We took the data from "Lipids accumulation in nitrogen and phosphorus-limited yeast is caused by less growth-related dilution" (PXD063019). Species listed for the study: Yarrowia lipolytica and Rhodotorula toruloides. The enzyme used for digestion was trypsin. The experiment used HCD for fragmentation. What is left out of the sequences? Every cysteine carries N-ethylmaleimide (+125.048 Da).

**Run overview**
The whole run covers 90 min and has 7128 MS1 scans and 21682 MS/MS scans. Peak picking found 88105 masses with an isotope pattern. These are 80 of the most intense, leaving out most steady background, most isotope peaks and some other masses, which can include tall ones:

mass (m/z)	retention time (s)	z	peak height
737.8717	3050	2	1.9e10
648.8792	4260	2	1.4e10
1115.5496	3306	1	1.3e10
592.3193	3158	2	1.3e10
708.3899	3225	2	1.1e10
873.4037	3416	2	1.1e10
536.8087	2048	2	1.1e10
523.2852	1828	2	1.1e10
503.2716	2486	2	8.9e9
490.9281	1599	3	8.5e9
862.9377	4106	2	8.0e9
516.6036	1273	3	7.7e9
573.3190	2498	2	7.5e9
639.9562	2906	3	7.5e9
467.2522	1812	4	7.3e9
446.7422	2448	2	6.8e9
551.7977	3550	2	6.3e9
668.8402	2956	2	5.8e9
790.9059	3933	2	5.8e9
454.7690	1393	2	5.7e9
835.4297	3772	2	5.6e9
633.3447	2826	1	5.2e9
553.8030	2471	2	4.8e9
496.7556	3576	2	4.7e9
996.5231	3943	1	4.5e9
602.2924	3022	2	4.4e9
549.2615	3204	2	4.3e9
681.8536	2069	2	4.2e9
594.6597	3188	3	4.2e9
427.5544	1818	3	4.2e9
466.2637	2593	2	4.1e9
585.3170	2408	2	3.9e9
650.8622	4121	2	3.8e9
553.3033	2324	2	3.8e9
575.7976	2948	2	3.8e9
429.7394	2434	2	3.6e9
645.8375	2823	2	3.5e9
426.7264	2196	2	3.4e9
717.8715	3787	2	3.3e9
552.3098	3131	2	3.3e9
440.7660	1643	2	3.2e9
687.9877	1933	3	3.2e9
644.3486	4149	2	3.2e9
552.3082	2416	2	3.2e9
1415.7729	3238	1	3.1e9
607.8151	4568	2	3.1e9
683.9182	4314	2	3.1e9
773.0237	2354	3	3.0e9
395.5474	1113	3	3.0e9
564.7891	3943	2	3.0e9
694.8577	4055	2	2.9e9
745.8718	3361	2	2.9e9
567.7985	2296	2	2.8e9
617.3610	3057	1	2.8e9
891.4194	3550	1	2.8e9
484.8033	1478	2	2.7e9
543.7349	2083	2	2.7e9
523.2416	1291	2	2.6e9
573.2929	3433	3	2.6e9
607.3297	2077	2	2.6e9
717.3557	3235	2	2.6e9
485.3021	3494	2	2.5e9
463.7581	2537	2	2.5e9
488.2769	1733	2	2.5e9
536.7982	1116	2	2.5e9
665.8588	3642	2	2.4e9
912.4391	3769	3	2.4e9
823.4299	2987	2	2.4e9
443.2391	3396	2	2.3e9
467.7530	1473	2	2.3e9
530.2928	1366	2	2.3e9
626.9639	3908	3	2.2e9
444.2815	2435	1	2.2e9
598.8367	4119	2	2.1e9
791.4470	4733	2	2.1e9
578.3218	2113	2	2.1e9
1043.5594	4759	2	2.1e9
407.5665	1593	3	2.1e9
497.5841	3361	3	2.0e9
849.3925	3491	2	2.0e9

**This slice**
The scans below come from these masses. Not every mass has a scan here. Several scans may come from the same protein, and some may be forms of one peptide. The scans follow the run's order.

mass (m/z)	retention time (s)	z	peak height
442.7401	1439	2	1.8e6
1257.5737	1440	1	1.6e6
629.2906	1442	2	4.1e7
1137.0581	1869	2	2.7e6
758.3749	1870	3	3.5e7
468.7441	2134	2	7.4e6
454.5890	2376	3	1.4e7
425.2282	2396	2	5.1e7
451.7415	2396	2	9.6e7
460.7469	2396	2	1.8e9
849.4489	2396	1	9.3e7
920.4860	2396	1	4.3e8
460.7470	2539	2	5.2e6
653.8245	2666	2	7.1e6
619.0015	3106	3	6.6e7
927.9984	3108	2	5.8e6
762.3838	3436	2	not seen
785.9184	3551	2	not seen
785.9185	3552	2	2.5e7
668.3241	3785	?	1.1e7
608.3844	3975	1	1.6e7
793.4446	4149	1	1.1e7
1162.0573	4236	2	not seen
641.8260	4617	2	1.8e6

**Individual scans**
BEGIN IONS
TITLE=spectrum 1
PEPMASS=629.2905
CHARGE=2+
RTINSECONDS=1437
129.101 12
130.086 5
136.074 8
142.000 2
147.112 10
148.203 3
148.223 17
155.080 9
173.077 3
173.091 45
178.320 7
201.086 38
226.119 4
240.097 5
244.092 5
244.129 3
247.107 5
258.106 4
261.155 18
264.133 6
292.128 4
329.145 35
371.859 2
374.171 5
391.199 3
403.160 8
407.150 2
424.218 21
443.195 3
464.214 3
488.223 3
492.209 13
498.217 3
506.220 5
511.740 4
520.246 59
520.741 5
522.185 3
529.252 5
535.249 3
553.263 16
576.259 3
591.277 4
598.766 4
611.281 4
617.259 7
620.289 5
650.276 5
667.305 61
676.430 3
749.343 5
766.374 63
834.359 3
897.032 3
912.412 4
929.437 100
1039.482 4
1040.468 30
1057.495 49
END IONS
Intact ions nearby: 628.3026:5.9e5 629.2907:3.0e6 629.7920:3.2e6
Identified fragments: 147.11: y1 +K | 261.16: y2 +N | 424.22: y3 +Y | 553.26: y4 +E | 667.31: y5 +N | 766.37: y6 +V | 929.44: y7 +Y | 1057.50: y8 +Q | 529.25: y8++ | 201.09: b2 +AE | 329.15: b3 +Q | 492.21: b4 +Y | 591.28: b5 +V | 834.36: b7 +NE | 129.10: y1-H2O | 130.09: y1-NH3 | 244.13: y2-NH3 | 535.25: y4-H2O | 650.28: y5-NH3 | 749.34: y6-NH3 | 912.41: y7-NH3 | 1039.48: y8-H2O | 1040.47: y8-NH3 | 520.25: y8-H2O++ | 520.74: y8-NH3++ | 173.09: a2 | 464.21: a4 | 620.29: parent-H2O++ | 240.10: int. EQ-H2O | 244.09: int. NE | 258.11: int. EQ | 264.13: int. QY-CO | 292.13: int. QY | 391.20: int. QYV | 136.07: Imm-Y
Candidates, best first:
#1 AEQYVNEYNK [0.99]
Source protein: RHTO0S09e06502g1_1 (RHTO0S_09e06502g, A0A061BCB1)

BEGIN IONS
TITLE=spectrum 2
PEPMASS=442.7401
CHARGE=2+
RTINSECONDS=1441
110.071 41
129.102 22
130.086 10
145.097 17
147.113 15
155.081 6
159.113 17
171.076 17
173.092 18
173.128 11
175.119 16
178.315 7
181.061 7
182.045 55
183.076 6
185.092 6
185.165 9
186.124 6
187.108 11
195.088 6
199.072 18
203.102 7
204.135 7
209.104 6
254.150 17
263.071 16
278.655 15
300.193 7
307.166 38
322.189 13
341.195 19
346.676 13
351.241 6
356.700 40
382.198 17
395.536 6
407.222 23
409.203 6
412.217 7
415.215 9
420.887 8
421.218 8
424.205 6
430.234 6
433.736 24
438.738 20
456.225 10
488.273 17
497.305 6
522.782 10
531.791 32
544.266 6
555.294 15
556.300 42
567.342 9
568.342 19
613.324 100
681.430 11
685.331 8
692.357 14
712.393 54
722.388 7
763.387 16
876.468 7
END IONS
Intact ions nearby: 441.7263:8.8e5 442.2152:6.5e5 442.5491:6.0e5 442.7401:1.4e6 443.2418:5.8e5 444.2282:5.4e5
Identified fragments: 175.12: y1 +R | 322.19: y2 +F | 556.30: y4 +PH | 278.66: y4++ | 613.32: y5 +G | 307.17: y5++ | 712.39: y6 +V | 356.70: y6++ | 407.22: y7++ +T | 173.09: b2 +AT | 155.08: b2-H2O | 254.15: b3-H2O | 692.36: b7-H2O | 145.10: a2 | 433.74: parent-H2O++ | 110.07: Imm-H
Candidates, best first:
#1 ATVGPHFR [0.99]
Source protein: RHTO0S09e06502g1_1 (RHTO0S_09e06502g, A0A061BCB1)

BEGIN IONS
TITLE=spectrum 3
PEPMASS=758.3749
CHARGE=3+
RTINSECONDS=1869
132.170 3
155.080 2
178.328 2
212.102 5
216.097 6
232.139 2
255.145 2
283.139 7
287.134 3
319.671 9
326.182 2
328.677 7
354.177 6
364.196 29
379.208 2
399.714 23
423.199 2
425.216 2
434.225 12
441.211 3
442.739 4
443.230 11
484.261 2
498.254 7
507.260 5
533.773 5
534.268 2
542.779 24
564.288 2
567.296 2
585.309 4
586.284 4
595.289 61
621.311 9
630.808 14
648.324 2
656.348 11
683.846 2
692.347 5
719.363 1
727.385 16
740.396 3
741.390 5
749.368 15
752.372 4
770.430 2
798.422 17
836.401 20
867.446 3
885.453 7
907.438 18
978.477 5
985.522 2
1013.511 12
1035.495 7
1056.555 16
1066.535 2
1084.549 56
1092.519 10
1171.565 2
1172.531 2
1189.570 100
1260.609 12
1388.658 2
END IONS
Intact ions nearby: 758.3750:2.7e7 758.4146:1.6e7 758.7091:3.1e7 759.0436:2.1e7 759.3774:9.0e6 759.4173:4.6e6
Identified fragments: 232.14: y2 +GR | 379.21: y3 +F | 564.29: y5 +GQ | 621.31: y6 +G | 692.35: y7 +A | 749.37: y8 +G | 836.40: y9 +S | 907.44: y10 +A | 978.48: y11 +A | 1035.50: y12 +G | 1092.52: y13 +G | 1189.57: y14 +P | 595.29: y14++ | 1260.61: y15 +A | 630.81: y15++ | 1388.66: y16 +Q | 484.26: b6 | 585.31: b7 +T | 656.35: b8 +A | 328.68: b8++ | 727.39: b9 +A | 364.20: b9++ | 798.42: b10 +A | 399.71: b10++ | 885.45: b11 +S | 443.23: b11++ | 1013.51: b12 +Q | 1084.55: b13 +A | 542.78: b13++ | 648.32: b16++ +PGG | 683.85: b17++ +A | 719.36: b18++ +A | 1171.57: y14-H2O | 586.28: y14-H2O++ | 567.30: b7-H2O | 319.67: b8-H2O++ | 867.45: b11-H2O | 434.23: b11-H2O++ | 498.25: b12-H2O++ | 1066.54: b13-H2O | 533.77: b13-H2O++ | 534.27: b13-NH3++ | 770.43: a10 | 985.52: a12 | 1056.56: a13 | 752.37: parent-H2O+++ | 155.08: int. PG | 212.10: int. PGG | 216.10: int. SQ | 283.14: int. APGG | 287.13: int. ASQ | 354.18: int. QAPG | 441.21: int. PGGAAS
Candidates, best first:
#1 RGGAAATAAASQAPGGAASGAGGQFGR [0.99]
Source protein: BY PROTMAP: gi|342319143|gb|EGU11093.1| Proteophosphoglycan 5 [Rhodotorula glutinis ATCC 204091] (FGENESH: predicted gene_10.332, A0A0K3CIZ0)

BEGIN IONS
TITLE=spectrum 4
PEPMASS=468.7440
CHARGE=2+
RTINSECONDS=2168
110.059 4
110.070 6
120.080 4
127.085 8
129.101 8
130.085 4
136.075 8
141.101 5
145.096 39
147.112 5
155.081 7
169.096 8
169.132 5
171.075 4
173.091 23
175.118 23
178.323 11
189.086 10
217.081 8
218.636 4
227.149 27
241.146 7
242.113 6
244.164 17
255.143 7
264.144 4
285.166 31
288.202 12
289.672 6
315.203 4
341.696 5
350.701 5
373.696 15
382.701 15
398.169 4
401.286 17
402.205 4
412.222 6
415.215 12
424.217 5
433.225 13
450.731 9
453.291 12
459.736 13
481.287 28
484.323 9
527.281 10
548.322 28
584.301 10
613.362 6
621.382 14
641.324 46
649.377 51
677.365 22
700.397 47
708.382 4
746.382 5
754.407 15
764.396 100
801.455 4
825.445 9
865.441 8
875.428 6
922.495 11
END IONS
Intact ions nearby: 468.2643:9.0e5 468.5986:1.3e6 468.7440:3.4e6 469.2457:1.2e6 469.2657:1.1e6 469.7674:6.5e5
Identified fragments: 175.12: y1 +R | 288.20: y2 +L | 401.29: y3 +L | 548.32: y4 +M(ox) | 677.37: y5 +E | 764.40: y6 +S | 382.70: y6++ | 865.44: y7 +T | 433.23: y7++ | 173.09: b2 +AT | 484.32: y4-CH4SO | 613.36: y5-CH4SO | 700.40: y6-CH4SO | 746.38: y6-H2O | 350.70: y6-CH4SO++ | 373.70: y6-H2O++ | 424.22: y7-H2O++ | 155.08: b2-H2O | 242.11: b3-H2O | 145.10: a2 | 459.74: parent-H2O++
Candidates, best first:
#1 ATSEM(ox)LLR [0.99]
Source protein: RHTO0S09e06502g1_1 (RHTO0S_09e06502g, A0A061BCB1)
Probable co-eluting peptide: RQPVPALGGPDAPK (3+, m/z 468.26): 147.11: y1 | 244.16: y2 | 285.17: b2 | 315.20: y3 | 481.29: b4 | 527.28: y5 | 584.30: y6 | 641.32: y7 | 649.38: b6 | 754.41: y8 | 825.45: y9 | 922.50: y10

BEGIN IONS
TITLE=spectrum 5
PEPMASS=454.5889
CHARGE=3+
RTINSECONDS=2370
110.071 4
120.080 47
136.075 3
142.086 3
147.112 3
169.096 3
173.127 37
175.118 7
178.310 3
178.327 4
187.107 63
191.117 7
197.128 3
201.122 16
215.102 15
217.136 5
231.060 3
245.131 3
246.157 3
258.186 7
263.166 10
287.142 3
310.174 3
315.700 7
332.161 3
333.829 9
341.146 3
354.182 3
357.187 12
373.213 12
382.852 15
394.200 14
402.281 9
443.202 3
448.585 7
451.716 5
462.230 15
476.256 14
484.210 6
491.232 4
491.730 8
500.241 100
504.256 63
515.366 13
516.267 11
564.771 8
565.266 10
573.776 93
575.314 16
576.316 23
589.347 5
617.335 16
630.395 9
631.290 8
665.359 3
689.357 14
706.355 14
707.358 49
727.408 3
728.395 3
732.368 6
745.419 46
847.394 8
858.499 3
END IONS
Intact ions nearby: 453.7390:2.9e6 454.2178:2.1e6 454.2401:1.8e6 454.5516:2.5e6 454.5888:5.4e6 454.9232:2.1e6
Identified fragments: 147.11: y1 +K | 402.28: y3 +VR | 515.37: y4 +L | 258.19: y4++ | 630.40: y5 +D | 315.70: y5++ | 745.42: y6 +N(deam) | 373.21: y6++ | 858.50: y7 +I | 357.19: b3 +REA | 504.26: b4 +F | 617.34: b5 +I | 732.37: b6 +N(deam) | 847.39: b7 +D | 727.41: y6-H2O | 728.40: y6-NH3 | 589.35: a5 | 448.59: parent-H2O+++ | 120.08: Imm-F
Candidates, best first:
#1 REAFIN(deam)DLVRK [0.99]
Source protein: RHTO0S09e06502g1_1 (RHTO0S_09e06502g, A0A061BCB1)

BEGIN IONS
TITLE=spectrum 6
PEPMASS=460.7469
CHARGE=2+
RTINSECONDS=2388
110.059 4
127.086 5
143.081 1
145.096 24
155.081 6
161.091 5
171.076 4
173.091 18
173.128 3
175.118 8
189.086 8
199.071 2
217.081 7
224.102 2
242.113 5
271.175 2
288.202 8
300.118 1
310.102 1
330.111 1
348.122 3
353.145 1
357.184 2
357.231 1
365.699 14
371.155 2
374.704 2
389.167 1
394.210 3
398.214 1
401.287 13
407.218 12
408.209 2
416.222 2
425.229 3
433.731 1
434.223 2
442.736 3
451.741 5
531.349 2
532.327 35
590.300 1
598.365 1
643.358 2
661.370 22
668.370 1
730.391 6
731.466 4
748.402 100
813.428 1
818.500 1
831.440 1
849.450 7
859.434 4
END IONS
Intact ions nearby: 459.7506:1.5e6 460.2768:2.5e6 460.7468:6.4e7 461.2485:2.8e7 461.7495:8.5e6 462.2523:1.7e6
Relative to scan 4, this peptide measures about 15.99 Da lighter. The peaks in common include that scan's b2, y1, y2 and y3. Shifted by that mass, divided by the ion's charge: scan 4's y4 to 532.33, y5 to 661.37, y6 to 748.40, y6++ to 374.70, y7 to 849.45.
Identified fragments: 175.12: y1 +R | 288.20: y2 +L | 401.29: y3 +L | 532.33: y4 +M | 661.37: y5 +E | 748.40: y6 +S | 374.70: y6++ | 849.45: y7 +T | 425.23: y7++ | 173.09: b2 +AT | 389.17: b4 +SE | 271.18: y2-NH3 | 643.36: y5-H2O | 730.39: y6-H2O | 365.70: y6-H2O++ | 831.44: y7-H2O | 416.22: y7-H2O++ | 155.08: b2-H2O | 242.11: b3-H2O | 371.16: b4-H2O | 145.10: a2 | 451.74: parent-H2O++ | 161.09: int. TS-CO | 171.08: int. TS-H2O | 189.09: int. TS | 199.07: int. SE-H2O | 217.08: int. SE | 330.11: int. SEM-H2O | 348.12: int. SEM
Candidates, best first:
#1 ATSEMLLR [0.99]
Source protein: RHTO0S09e06502g1_1 (RHTO0S_09e06502g, A0A061BCB1)

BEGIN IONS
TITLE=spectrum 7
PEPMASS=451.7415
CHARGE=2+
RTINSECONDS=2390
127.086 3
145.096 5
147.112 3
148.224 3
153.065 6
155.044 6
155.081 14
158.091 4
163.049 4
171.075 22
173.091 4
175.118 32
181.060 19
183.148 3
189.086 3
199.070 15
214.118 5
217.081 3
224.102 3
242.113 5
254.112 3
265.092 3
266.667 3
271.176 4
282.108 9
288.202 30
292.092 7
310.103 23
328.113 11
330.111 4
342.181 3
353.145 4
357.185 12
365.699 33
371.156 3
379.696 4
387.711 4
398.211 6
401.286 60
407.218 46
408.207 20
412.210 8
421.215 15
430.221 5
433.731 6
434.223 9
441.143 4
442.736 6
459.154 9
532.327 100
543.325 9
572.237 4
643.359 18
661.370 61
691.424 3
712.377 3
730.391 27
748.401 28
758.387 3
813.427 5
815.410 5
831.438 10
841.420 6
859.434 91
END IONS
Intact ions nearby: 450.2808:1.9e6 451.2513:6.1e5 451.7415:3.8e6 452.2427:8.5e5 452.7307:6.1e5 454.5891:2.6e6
Compared with scan 6, this peptide measures about 18.01 Da lighter. Shared peaks include that scan's b2, y1, y2, y3, y4 and y5. Shifted by that mass, divided by the ion's charge: that scan's b4 to 371.16, y6 to 730.39, y6++ to 365.70, y7 to 831.44.
Identified fragments: 175.12: y1 +R | 288.20: y2 +L | 401.29: y3 +L | 532.33: y4 +M | 266.67: y4++ | 661.37: y5 +E | 730.39: y6 +S(-h2o) | 365.70: y6++ | 831.44: y7 +T | 173.09: b2 +AT | 242.11: b3 +S(-h2o) | 371.16: b4 +E | 158.09: y1-NH3 | 271.18: y2-NH3 | 643.36: y5-H2O | 712.38: y6-H2O | 357.19: y6-NH3++ | 813.43: y7-H2O | 407.22: y7-H2O++ | 155.08: b2-H2O | 224.10: b3-H2O | 353.15: b4-H2O | 145.10: a2 | 214.12: a3 | 442.74: parent-H2O++ | 153.07: int. TS(-h2o)-H2O | 171.08: int. TS(-h2o) | 181.06: int. S(-h2o)E-H2O | 199.07: int. S(-h2o)E | 330.11: int. S(-h2o)EM
Candidates, best first:
#1 ATS(-h2o)EMLLR [0.80]
#2 AT(-h2o)SEMLLR [0.10]
Source protein: RHTO0S09e06502g1_1 (RHTO0S_09e06502g, A0A061BCB1)

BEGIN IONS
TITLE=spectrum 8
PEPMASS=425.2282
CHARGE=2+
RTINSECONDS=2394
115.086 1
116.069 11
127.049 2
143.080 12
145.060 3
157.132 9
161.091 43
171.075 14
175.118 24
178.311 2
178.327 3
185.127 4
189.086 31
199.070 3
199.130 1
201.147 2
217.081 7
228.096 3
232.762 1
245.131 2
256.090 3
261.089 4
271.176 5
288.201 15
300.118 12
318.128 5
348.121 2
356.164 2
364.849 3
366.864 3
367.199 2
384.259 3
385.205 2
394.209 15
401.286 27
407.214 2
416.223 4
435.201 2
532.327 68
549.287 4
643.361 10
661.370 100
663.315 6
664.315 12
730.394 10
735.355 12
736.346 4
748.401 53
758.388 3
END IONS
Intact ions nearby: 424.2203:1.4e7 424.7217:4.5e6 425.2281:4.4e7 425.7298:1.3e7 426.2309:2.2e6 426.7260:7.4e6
Compared with scan 6, this peptide measures about 71.04 Da lighter. The two peak together, so the shorter may have broken off the longer in the ion source. Shared peaks include scan 6's y1, y2, y3, y4, y5 and y6. Moved by the same mass: that scan's b4 to 318.13 (b3 here).
Identified fragments: 175.12: y1 +R | 288.20: y2 +L | 401.29: y3 +L | 532.33: y4 +M | 661.37: y5 +E | 748.40: y6 +S | 189.09: b2 +TS | 318.13: b3 +E | 271.18: y2-NH3 | 384.26: y3-NH3 | 643.36: y5-H2O | 730.39: y6-H2O | 171.08: b2-H2O | 300.12: b3-H2O | 161.09: a2 | 416.22: parent-H2O++ | 199.07: int. SE-H2O | 217.08: int. SE | 245.13: int. ML | 261.09: int. EM | 348.12: int. SEM
Candidates, best first:
#1 TSEMLLR [0.99]
Source protein: RHTO0S09e06502g1_1 (RHTO0S_09e06502g, A0A061BCB1)

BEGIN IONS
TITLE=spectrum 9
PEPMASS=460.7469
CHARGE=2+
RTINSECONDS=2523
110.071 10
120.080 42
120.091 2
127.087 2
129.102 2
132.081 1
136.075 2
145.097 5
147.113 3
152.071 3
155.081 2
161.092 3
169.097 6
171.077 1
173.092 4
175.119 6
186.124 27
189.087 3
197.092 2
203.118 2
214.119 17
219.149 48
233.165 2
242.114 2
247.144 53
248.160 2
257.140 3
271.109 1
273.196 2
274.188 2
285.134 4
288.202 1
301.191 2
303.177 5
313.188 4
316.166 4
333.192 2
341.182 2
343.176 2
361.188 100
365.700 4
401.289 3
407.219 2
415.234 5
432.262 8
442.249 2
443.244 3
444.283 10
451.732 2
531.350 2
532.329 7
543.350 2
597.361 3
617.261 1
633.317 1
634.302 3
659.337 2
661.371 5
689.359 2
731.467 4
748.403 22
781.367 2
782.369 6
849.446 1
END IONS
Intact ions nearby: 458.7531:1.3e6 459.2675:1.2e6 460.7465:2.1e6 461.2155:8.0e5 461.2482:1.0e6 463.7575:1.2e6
Same precursor as scan 6, but 2 min later. The peaks in common include scan 6's b2, y1, y2, y3, y4, y5, y6 and y7.
Identified fragments: 175.12: y1 +R | 288.20: y2 +L | 401.29: y3 +L | 532.33: y4 +M | 661.37: y5 +E | 748.40: y6 +S | 849.45: y7 +T | 173.09: b2 +AT | 365.70: y6-H2O++ | 155.08: b2-H2O | 242.11: b3-H2O | 145.10: a2
Candidates, best first:
#1 ATSEMLLR [0.90]
Source protein: RHTO0S09e06502g1_1 (RHTO0S_09e06502g, A0A061BCB1)

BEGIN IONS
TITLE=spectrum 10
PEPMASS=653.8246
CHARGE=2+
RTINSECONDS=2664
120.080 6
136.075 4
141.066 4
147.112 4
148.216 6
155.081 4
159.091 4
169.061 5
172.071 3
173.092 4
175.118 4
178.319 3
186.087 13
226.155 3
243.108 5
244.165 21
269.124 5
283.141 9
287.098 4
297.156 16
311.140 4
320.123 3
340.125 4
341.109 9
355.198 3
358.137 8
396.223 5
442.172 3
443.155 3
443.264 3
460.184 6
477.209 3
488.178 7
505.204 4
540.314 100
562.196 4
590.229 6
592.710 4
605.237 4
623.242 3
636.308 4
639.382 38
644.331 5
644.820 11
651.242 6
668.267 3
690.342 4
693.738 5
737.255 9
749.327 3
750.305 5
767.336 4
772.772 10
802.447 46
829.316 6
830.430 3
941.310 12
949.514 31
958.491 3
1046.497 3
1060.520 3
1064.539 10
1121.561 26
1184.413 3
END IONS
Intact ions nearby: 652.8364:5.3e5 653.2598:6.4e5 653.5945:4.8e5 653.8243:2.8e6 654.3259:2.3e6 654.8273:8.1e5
Identified fragments: 147.11: y1 +K | 244.17: y2 +P | 443.26: y4 +AQ | 540.31: y5 +P | 639.38: y6 +V | 802.45: y7 +Y | 949.51: y8 +F | 1064.54: y9 +D | 1121.56: y10 +G | 186.09: b2 +AN | 243.11: b3 +G | 358.14: b4 +D | 505.20: b5 +F | 668.27: b6 +Y | 767.34: b7 +V | 226.16: y2-H2O | 355.20: y3-NH3 | 169.06: b2-NH3 | 340.13: b4-H2O | 341.11: b4-NH3 | 488.18: b5-NH3 | 651.24: b6-NH3 | 749.33: b7-H2O | 750.31: b7-NH3 | 477.21: a5 | 644.82: parent-H2O++ | 172.07: int. NG | 283.14: int. FY-CO | 287.10: int. NGD | 297.16: int. PAQ | 311.14: int. FY | 320.12: int. GDF | 396.22: int. VPAQ | 120.08: Imm-F | 136.08: Imm-Y
Candidates, best first:
#1 ANGDFYVPAQPK [0.99]
Source protein: RHTO0S09e06502g1_1 (RHTO0S_09e06502g, A0A061BCB1)

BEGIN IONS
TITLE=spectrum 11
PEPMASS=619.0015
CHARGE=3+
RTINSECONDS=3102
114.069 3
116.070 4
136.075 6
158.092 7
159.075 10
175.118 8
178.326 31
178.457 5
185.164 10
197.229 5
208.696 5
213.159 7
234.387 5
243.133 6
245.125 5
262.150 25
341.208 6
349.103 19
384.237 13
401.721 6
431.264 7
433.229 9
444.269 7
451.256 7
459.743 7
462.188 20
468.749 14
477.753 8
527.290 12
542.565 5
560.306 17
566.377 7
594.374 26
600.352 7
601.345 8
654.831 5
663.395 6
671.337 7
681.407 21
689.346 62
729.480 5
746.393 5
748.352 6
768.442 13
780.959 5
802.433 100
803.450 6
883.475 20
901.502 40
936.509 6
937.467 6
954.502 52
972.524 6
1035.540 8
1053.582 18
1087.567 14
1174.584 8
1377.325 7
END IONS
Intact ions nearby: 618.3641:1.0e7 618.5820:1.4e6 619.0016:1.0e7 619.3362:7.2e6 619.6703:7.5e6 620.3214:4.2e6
Identified fragments: 431.26: y4 | 560.31: y5 +E | 689.35: y6 +E | 802.43: y7 +I | 401.72: y7++ | 901.50: y8 +V | 451.26: y8++ | 972.52: y9 +A | 1087.57: y10 +N(deam) | 1174.58: y11 +S | 384.24: b3 +QRV | 594.37: b5 +PL | 681.41: b6 +S | 341.21: b6++ | 768.44: b7 +S | 883.48: b8 +N(deam) | 954.50: b9 +A | 477.75: b9++ | 1053.58: b10 +V | 527.29: b10++ | 671.34: y6-H2O | 663.40: b6-H2O | 433.23: b8-H2O++ | 937.47: b9-NH3 | 468.75: b9-H2O++ | 566.38: a5 | 185.16: int. VI-CO | 213.16: int. VI | 243.13: int. IE
Candidates, best first:
#1 QRVPLSSN(deam)AVIEENLGK [0.99]
Source protein: RHTO0S09e06502g1_1 (RHTO0S_09e06502g, A0A061BCB1)

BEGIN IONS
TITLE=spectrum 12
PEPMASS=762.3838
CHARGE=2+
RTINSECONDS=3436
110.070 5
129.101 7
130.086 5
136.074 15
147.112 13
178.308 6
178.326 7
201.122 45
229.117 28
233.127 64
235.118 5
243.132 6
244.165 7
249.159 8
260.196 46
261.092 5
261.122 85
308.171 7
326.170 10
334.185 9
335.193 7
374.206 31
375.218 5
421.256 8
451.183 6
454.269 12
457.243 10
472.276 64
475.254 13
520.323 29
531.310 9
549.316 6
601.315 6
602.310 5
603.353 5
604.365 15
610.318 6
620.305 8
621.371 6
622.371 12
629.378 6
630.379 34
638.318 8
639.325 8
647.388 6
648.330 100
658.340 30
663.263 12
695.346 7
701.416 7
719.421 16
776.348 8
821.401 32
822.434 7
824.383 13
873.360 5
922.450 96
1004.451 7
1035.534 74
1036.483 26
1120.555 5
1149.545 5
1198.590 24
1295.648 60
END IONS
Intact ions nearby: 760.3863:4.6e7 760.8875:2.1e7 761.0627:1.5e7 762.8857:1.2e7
Identified fragments: 147.11: y1 +K | 260.20: y2 +L | 375.22: y3 +N(deam) | 472.28: y4 +P | 601.32: y5 +E | 658.34: y6 +G | 821.40: y7 +Y | 922.45: y8 +T | 1035.53: y9 +I | 1198.59: y10 +Y | 1295.65: y11 +P | 648.33: y11++ | 229.12: b2 +VE | 326.17: b3 +P | 602.31: b5 +YI | 1149.55: b10 | 129.10: y1-H2O | 130.09: y1-NH3 | 639.33: y11-H2O++ | 201.12: a2 | 233.13: int. PY-CO | 261.12: int. PY | 374.21: int. PYI | 451.18: int. TYGE | 475.25: int. PYIT | 638.32: int. PYITY | 136.07: Imm-Y
Candidates, best first:
#1 VEPYITYGEPN(deam)LK [0.99]
Source protein: RHTO0S09e06502g1_1 (RHTO0S_09e06502g, A0A061BCB1)

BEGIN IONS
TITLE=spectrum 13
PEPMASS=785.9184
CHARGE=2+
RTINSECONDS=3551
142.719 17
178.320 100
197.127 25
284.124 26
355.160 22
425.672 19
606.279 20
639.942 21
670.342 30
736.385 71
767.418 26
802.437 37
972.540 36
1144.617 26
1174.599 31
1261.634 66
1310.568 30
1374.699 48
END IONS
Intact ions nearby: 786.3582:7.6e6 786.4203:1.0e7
Relative to scan 11, the neutral mass is about 284.16 Da lighter. The peaks in common include that scan's y7, y9 and y11. Shifted by that mass: scan 11's b9 to 670.34 (b7 here).
Identified fragments: 802.44: y7 | 972.54: y9 +AV | 1174.60: y11 +SN(deam) | 1261.63: y12 +S | 1374.70: y13 +L | 736.39: y14++ +P | 197.13: b2 +VP | 670.34: b7
Candidates, best first:
#1 VPLSSN(deam)AVIEENLGK [0.95]
Source protein: RHTO0S09e06502g1_1 (RHTO0S_09e06502g, A0A061BCB1)

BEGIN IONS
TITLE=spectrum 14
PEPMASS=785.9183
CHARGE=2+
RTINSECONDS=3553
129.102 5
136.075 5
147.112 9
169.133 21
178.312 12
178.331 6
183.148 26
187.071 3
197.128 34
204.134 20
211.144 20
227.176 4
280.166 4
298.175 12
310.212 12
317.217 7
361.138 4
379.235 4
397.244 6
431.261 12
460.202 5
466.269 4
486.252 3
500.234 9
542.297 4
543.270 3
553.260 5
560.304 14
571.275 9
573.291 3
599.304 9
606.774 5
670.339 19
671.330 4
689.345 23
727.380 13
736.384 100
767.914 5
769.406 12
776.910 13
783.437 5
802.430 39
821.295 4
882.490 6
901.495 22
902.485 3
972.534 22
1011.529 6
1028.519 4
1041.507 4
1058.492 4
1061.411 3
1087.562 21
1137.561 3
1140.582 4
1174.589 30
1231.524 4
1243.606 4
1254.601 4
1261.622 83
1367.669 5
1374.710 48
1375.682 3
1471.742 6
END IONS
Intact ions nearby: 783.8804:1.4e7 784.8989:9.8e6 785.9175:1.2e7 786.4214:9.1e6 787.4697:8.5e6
Same precursor as scan 13 and at about the same time. Recurring here: scan 13's b2, b7, y7, y9, y11, y12, y13 and y14++.
Identified fragments: 147.11: y1 +K | 204.13: y2 +G | 317.22: y3 +L | 431.26: y4 +N | 560.30: y5 +E | 689.35: y6 +E | 802.43: y7 +I | 901.50: y8 +V | 972.53: y9 +A | 1087.56: y10 +N(deam) | 1174.59: y11 +S | 1261.62: y12 +S | 1374.71: y13 +L | 736.38: y14++ +P | 197.13: b2 +VP | 310.21: b3 +L | 397.24: b4 +S | 599.30: b6 +SN(deam) | 670.34: b7 +A | 769.41: b8 +V | 882.49: b9 +I | 1011.53: b10 +E | 1140.58: b11 +E | 129.10: y1-H2O | 542.30: y5-H2O | 543.27: y5-NH3 | 671.33: y6-H2O | 1243.61: y12-H2O | 727.38: y14-H2O++ | 379.24: b4-H2O | 466.27: b5-H2O | 169.13: a2 | 776.91: parent-H2O++ | 183.15: int. PL-CO | 187.07: int. N(deam)A | 211.14: int. PL | 280.17: int. PLS-H2O | 298.18: int. PLS | 500.23: int. PLSSN(deam) | 571.28: int. PLSSN(deam)A
Candidates, best first:
#1 VPLSSN(deam)AVIEENLGK [0.99]
Source protein: RHTO0S09e06502g1_1 (RHTO0S_09e06502g, A0A061BCB1)

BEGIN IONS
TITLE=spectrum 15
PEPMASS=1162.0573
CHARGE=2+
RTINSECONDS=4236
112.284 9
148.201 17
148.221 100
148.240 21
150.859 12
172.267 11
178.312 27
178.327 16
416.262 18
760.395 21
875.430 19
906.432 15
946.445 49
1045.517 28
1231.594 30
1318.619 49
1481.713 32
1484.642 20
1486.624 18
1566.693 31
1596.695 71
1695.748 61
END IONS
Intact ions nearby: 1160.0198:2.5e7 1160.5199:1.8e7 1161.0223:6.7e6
Identified fragments: 416.26: y3 +LQR | 760.40: y6 +QSE | 875.43: y7 +D | 946.45: y8 +A | 1045.52: y9 +V | 1231.59: y11 +AD | 1318.62: y12 +S | 1481.71: y13 +Y | 1596.70: y14 +D
Candidates, best first:
#1 LDGQTLVDYSADVADQSELQR [0.90]
Source protein: Proteophosphoglycan ppg4 (FGENESH: predicted gene_7.97, A0A0K3CKW8)

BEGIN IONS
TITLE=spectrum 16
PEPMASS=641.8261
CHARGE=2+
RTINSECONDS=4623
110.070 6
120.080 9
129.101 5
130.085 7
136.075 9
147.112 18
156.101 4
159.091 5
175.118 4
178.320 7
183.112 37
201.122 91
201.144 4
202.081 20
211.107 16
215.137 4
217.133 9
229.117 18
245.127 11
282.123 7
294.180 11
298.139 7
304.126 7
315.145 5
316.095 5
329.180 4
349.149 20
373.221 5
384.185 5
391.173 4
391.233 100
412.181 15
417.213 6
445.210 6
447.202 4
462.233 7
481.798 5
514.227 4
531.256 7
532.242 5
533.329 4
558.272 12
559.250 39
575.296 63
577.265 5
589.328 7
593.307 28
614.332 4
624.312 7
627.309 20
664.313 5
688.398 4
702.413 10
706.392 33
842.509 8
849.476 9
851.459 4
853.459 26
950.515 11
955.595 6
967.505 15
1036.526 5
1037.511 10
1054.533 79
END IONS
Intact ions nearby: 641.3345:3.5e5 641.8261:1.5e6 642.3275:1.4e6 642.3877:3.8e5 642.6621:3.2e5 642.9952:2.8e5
Identified fragments: 147.11: y1 +K | 294.18: y2 +F | 391.23: y3 +P | 593.31: y4 +W(ox) | 706.39: y5 +L | 853.46: y6 +F | 967.51: y7 +N | 1054.53: y8 +S | 229.12: b2 +EV | 577.27: b5 +SNF | 129.10: y1-H2O | 130.09: y1-NH3 | 373.22: y3-H2O | 575.30: y4-H2O | 1036.53: y8-H2O | 1037.51: y8-NH3 | 211.11: b2-H2O | 298.14: b3-H2O | 412.18: b4-H2O | 559.25: b5-H2O | 201.12: a2 | 202.08: int. SN | 217.13: int. PF-CO | 245.13: int. PF | 349.15: int. SNF | 447.20: int. W(ox)PF | 462.23: int. SNFL | 120.08: Imm-F | 159.09: Imm-W
Candidates, best first:
#1 EVSNFLW(ox)PFK [0.75]
#2 none of these [0.25]
Source protein: RHTO0S09e06502g1_1 (RHTO0S_09e06502g, A0A061BCB1), if the peptide is right

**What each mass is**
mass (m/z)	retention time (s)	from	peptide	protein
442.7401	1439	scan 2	ATVGPHFR	RHTO0S09e06502g1_1 (A0A061BCB1)
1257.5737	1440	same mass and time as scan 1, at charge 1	AEQYVNEYNK	RHTO0S09e06502g1_1 (A0A061BCB1)
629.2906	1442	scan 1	AEQYVNEYNK	RHTO0S09e06502g1_1 (A0A061BCB1)
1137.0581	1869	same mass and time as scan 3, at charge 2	RGGAAATAAASQAPGGAASGAGGQFGR	BY PROTMAP: gi|342319143|gb|EGU11093.1| Proteophosphoglycan 5 [Rhodotorula glutinis ATCC 204091] (A0A0K3CIZ0)
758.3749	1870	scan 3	RGGAAATAAASQAPGGAASGAGGQFGR	BY PROTMAP: gi|342319143|gb|EGU11093.1| Proteophosphoglycan 5 [Rhodotorula glutinis ATCC 204091] (A0A0K3CIZ0)
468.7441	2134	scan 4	ATSEM(ox)LLR	RHTO0S09e06502g1_1 (A0A061BCB1)
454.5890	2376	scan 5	REAFIN(deam)DLVRK	RHTO0S09e06502g1_1 (A0A061BCB1)
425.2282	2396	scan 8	TSEMLLR	RHTO0S09e06502g1_1 (A0A061BCB1)
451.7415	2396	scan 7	ATS(-h2o)EMLLR (site uncertain)	RHTO0S09e06502g1_1 (A0A061BCB1)
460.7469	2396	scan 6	ATSEMLLR	RHTO0S09e06502g1_1 (A0A061BCB1)
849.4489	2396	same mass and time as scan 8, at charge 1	TSEMLLR	RHTO0S09e06502g1_1 (A0A061BCB1)
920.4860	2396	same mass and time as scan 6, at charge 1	ATSEMLLR	RHTO0S09e06502g1_1 (A0A061BCB1)
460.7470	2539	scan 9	ATSEMLLR	RHTO0S09e06502g1_1 (A0A061BCB1)
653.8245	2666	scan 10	ANGDFYVPAQPK	RHTO0S09e06502g1_1 (A0A061BCB1)
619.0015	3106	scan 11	QRVPLSSN(deam)AVIEENLGK	RHTO0S09e06502g1_1 (A0A061BCB1)
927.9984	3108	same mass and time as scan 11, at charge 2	QRVPLSSN(deam)AVIEENLGK	RHTO0S09e06502g1_1 (A0A061BCB1)
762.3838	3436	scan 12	VEPYITYGEPN(deam)LK	RHTO0S09e06502g1_1 (A0A061BCB1)
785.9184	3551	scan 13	VPLSSN(deam)AVIEENLGK	RHTO0S09e06502g1_1 (A0A061BCB1)
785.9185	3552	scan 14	VPLSSN(deam)AVIEENLGK	RHTO0S09e06502g1_1 (A0A061BCB1)
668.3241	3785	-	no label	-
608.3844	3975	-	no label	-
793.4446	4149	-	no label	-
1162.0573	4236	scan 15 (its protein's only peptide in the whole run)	LDGQTLVDYSADVADQSELQR	Proteophosphoglycan ppg4 (A0A0K3CKW8) (rests on one peptide)
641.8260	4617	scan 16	EVSNFLW(ox)PFK (uncertain)	RHTO0S09e06502g1_1 (A0A061BCB1), if the peptide is right

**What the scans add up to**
- Scans 1, 2, 4, 5, 6, 7, 8, 9, 10, 11, 12, 13 and 14: 9 peptides of RHTO0S09e06502g1_1 (RHTO0S_09e06502g, A0A061BCB1). These scans cover residues 48-57, 71-82, 122-142, 159-175, 189-196 and 231-241 of its 243 residues. Scan 16 may belong here too.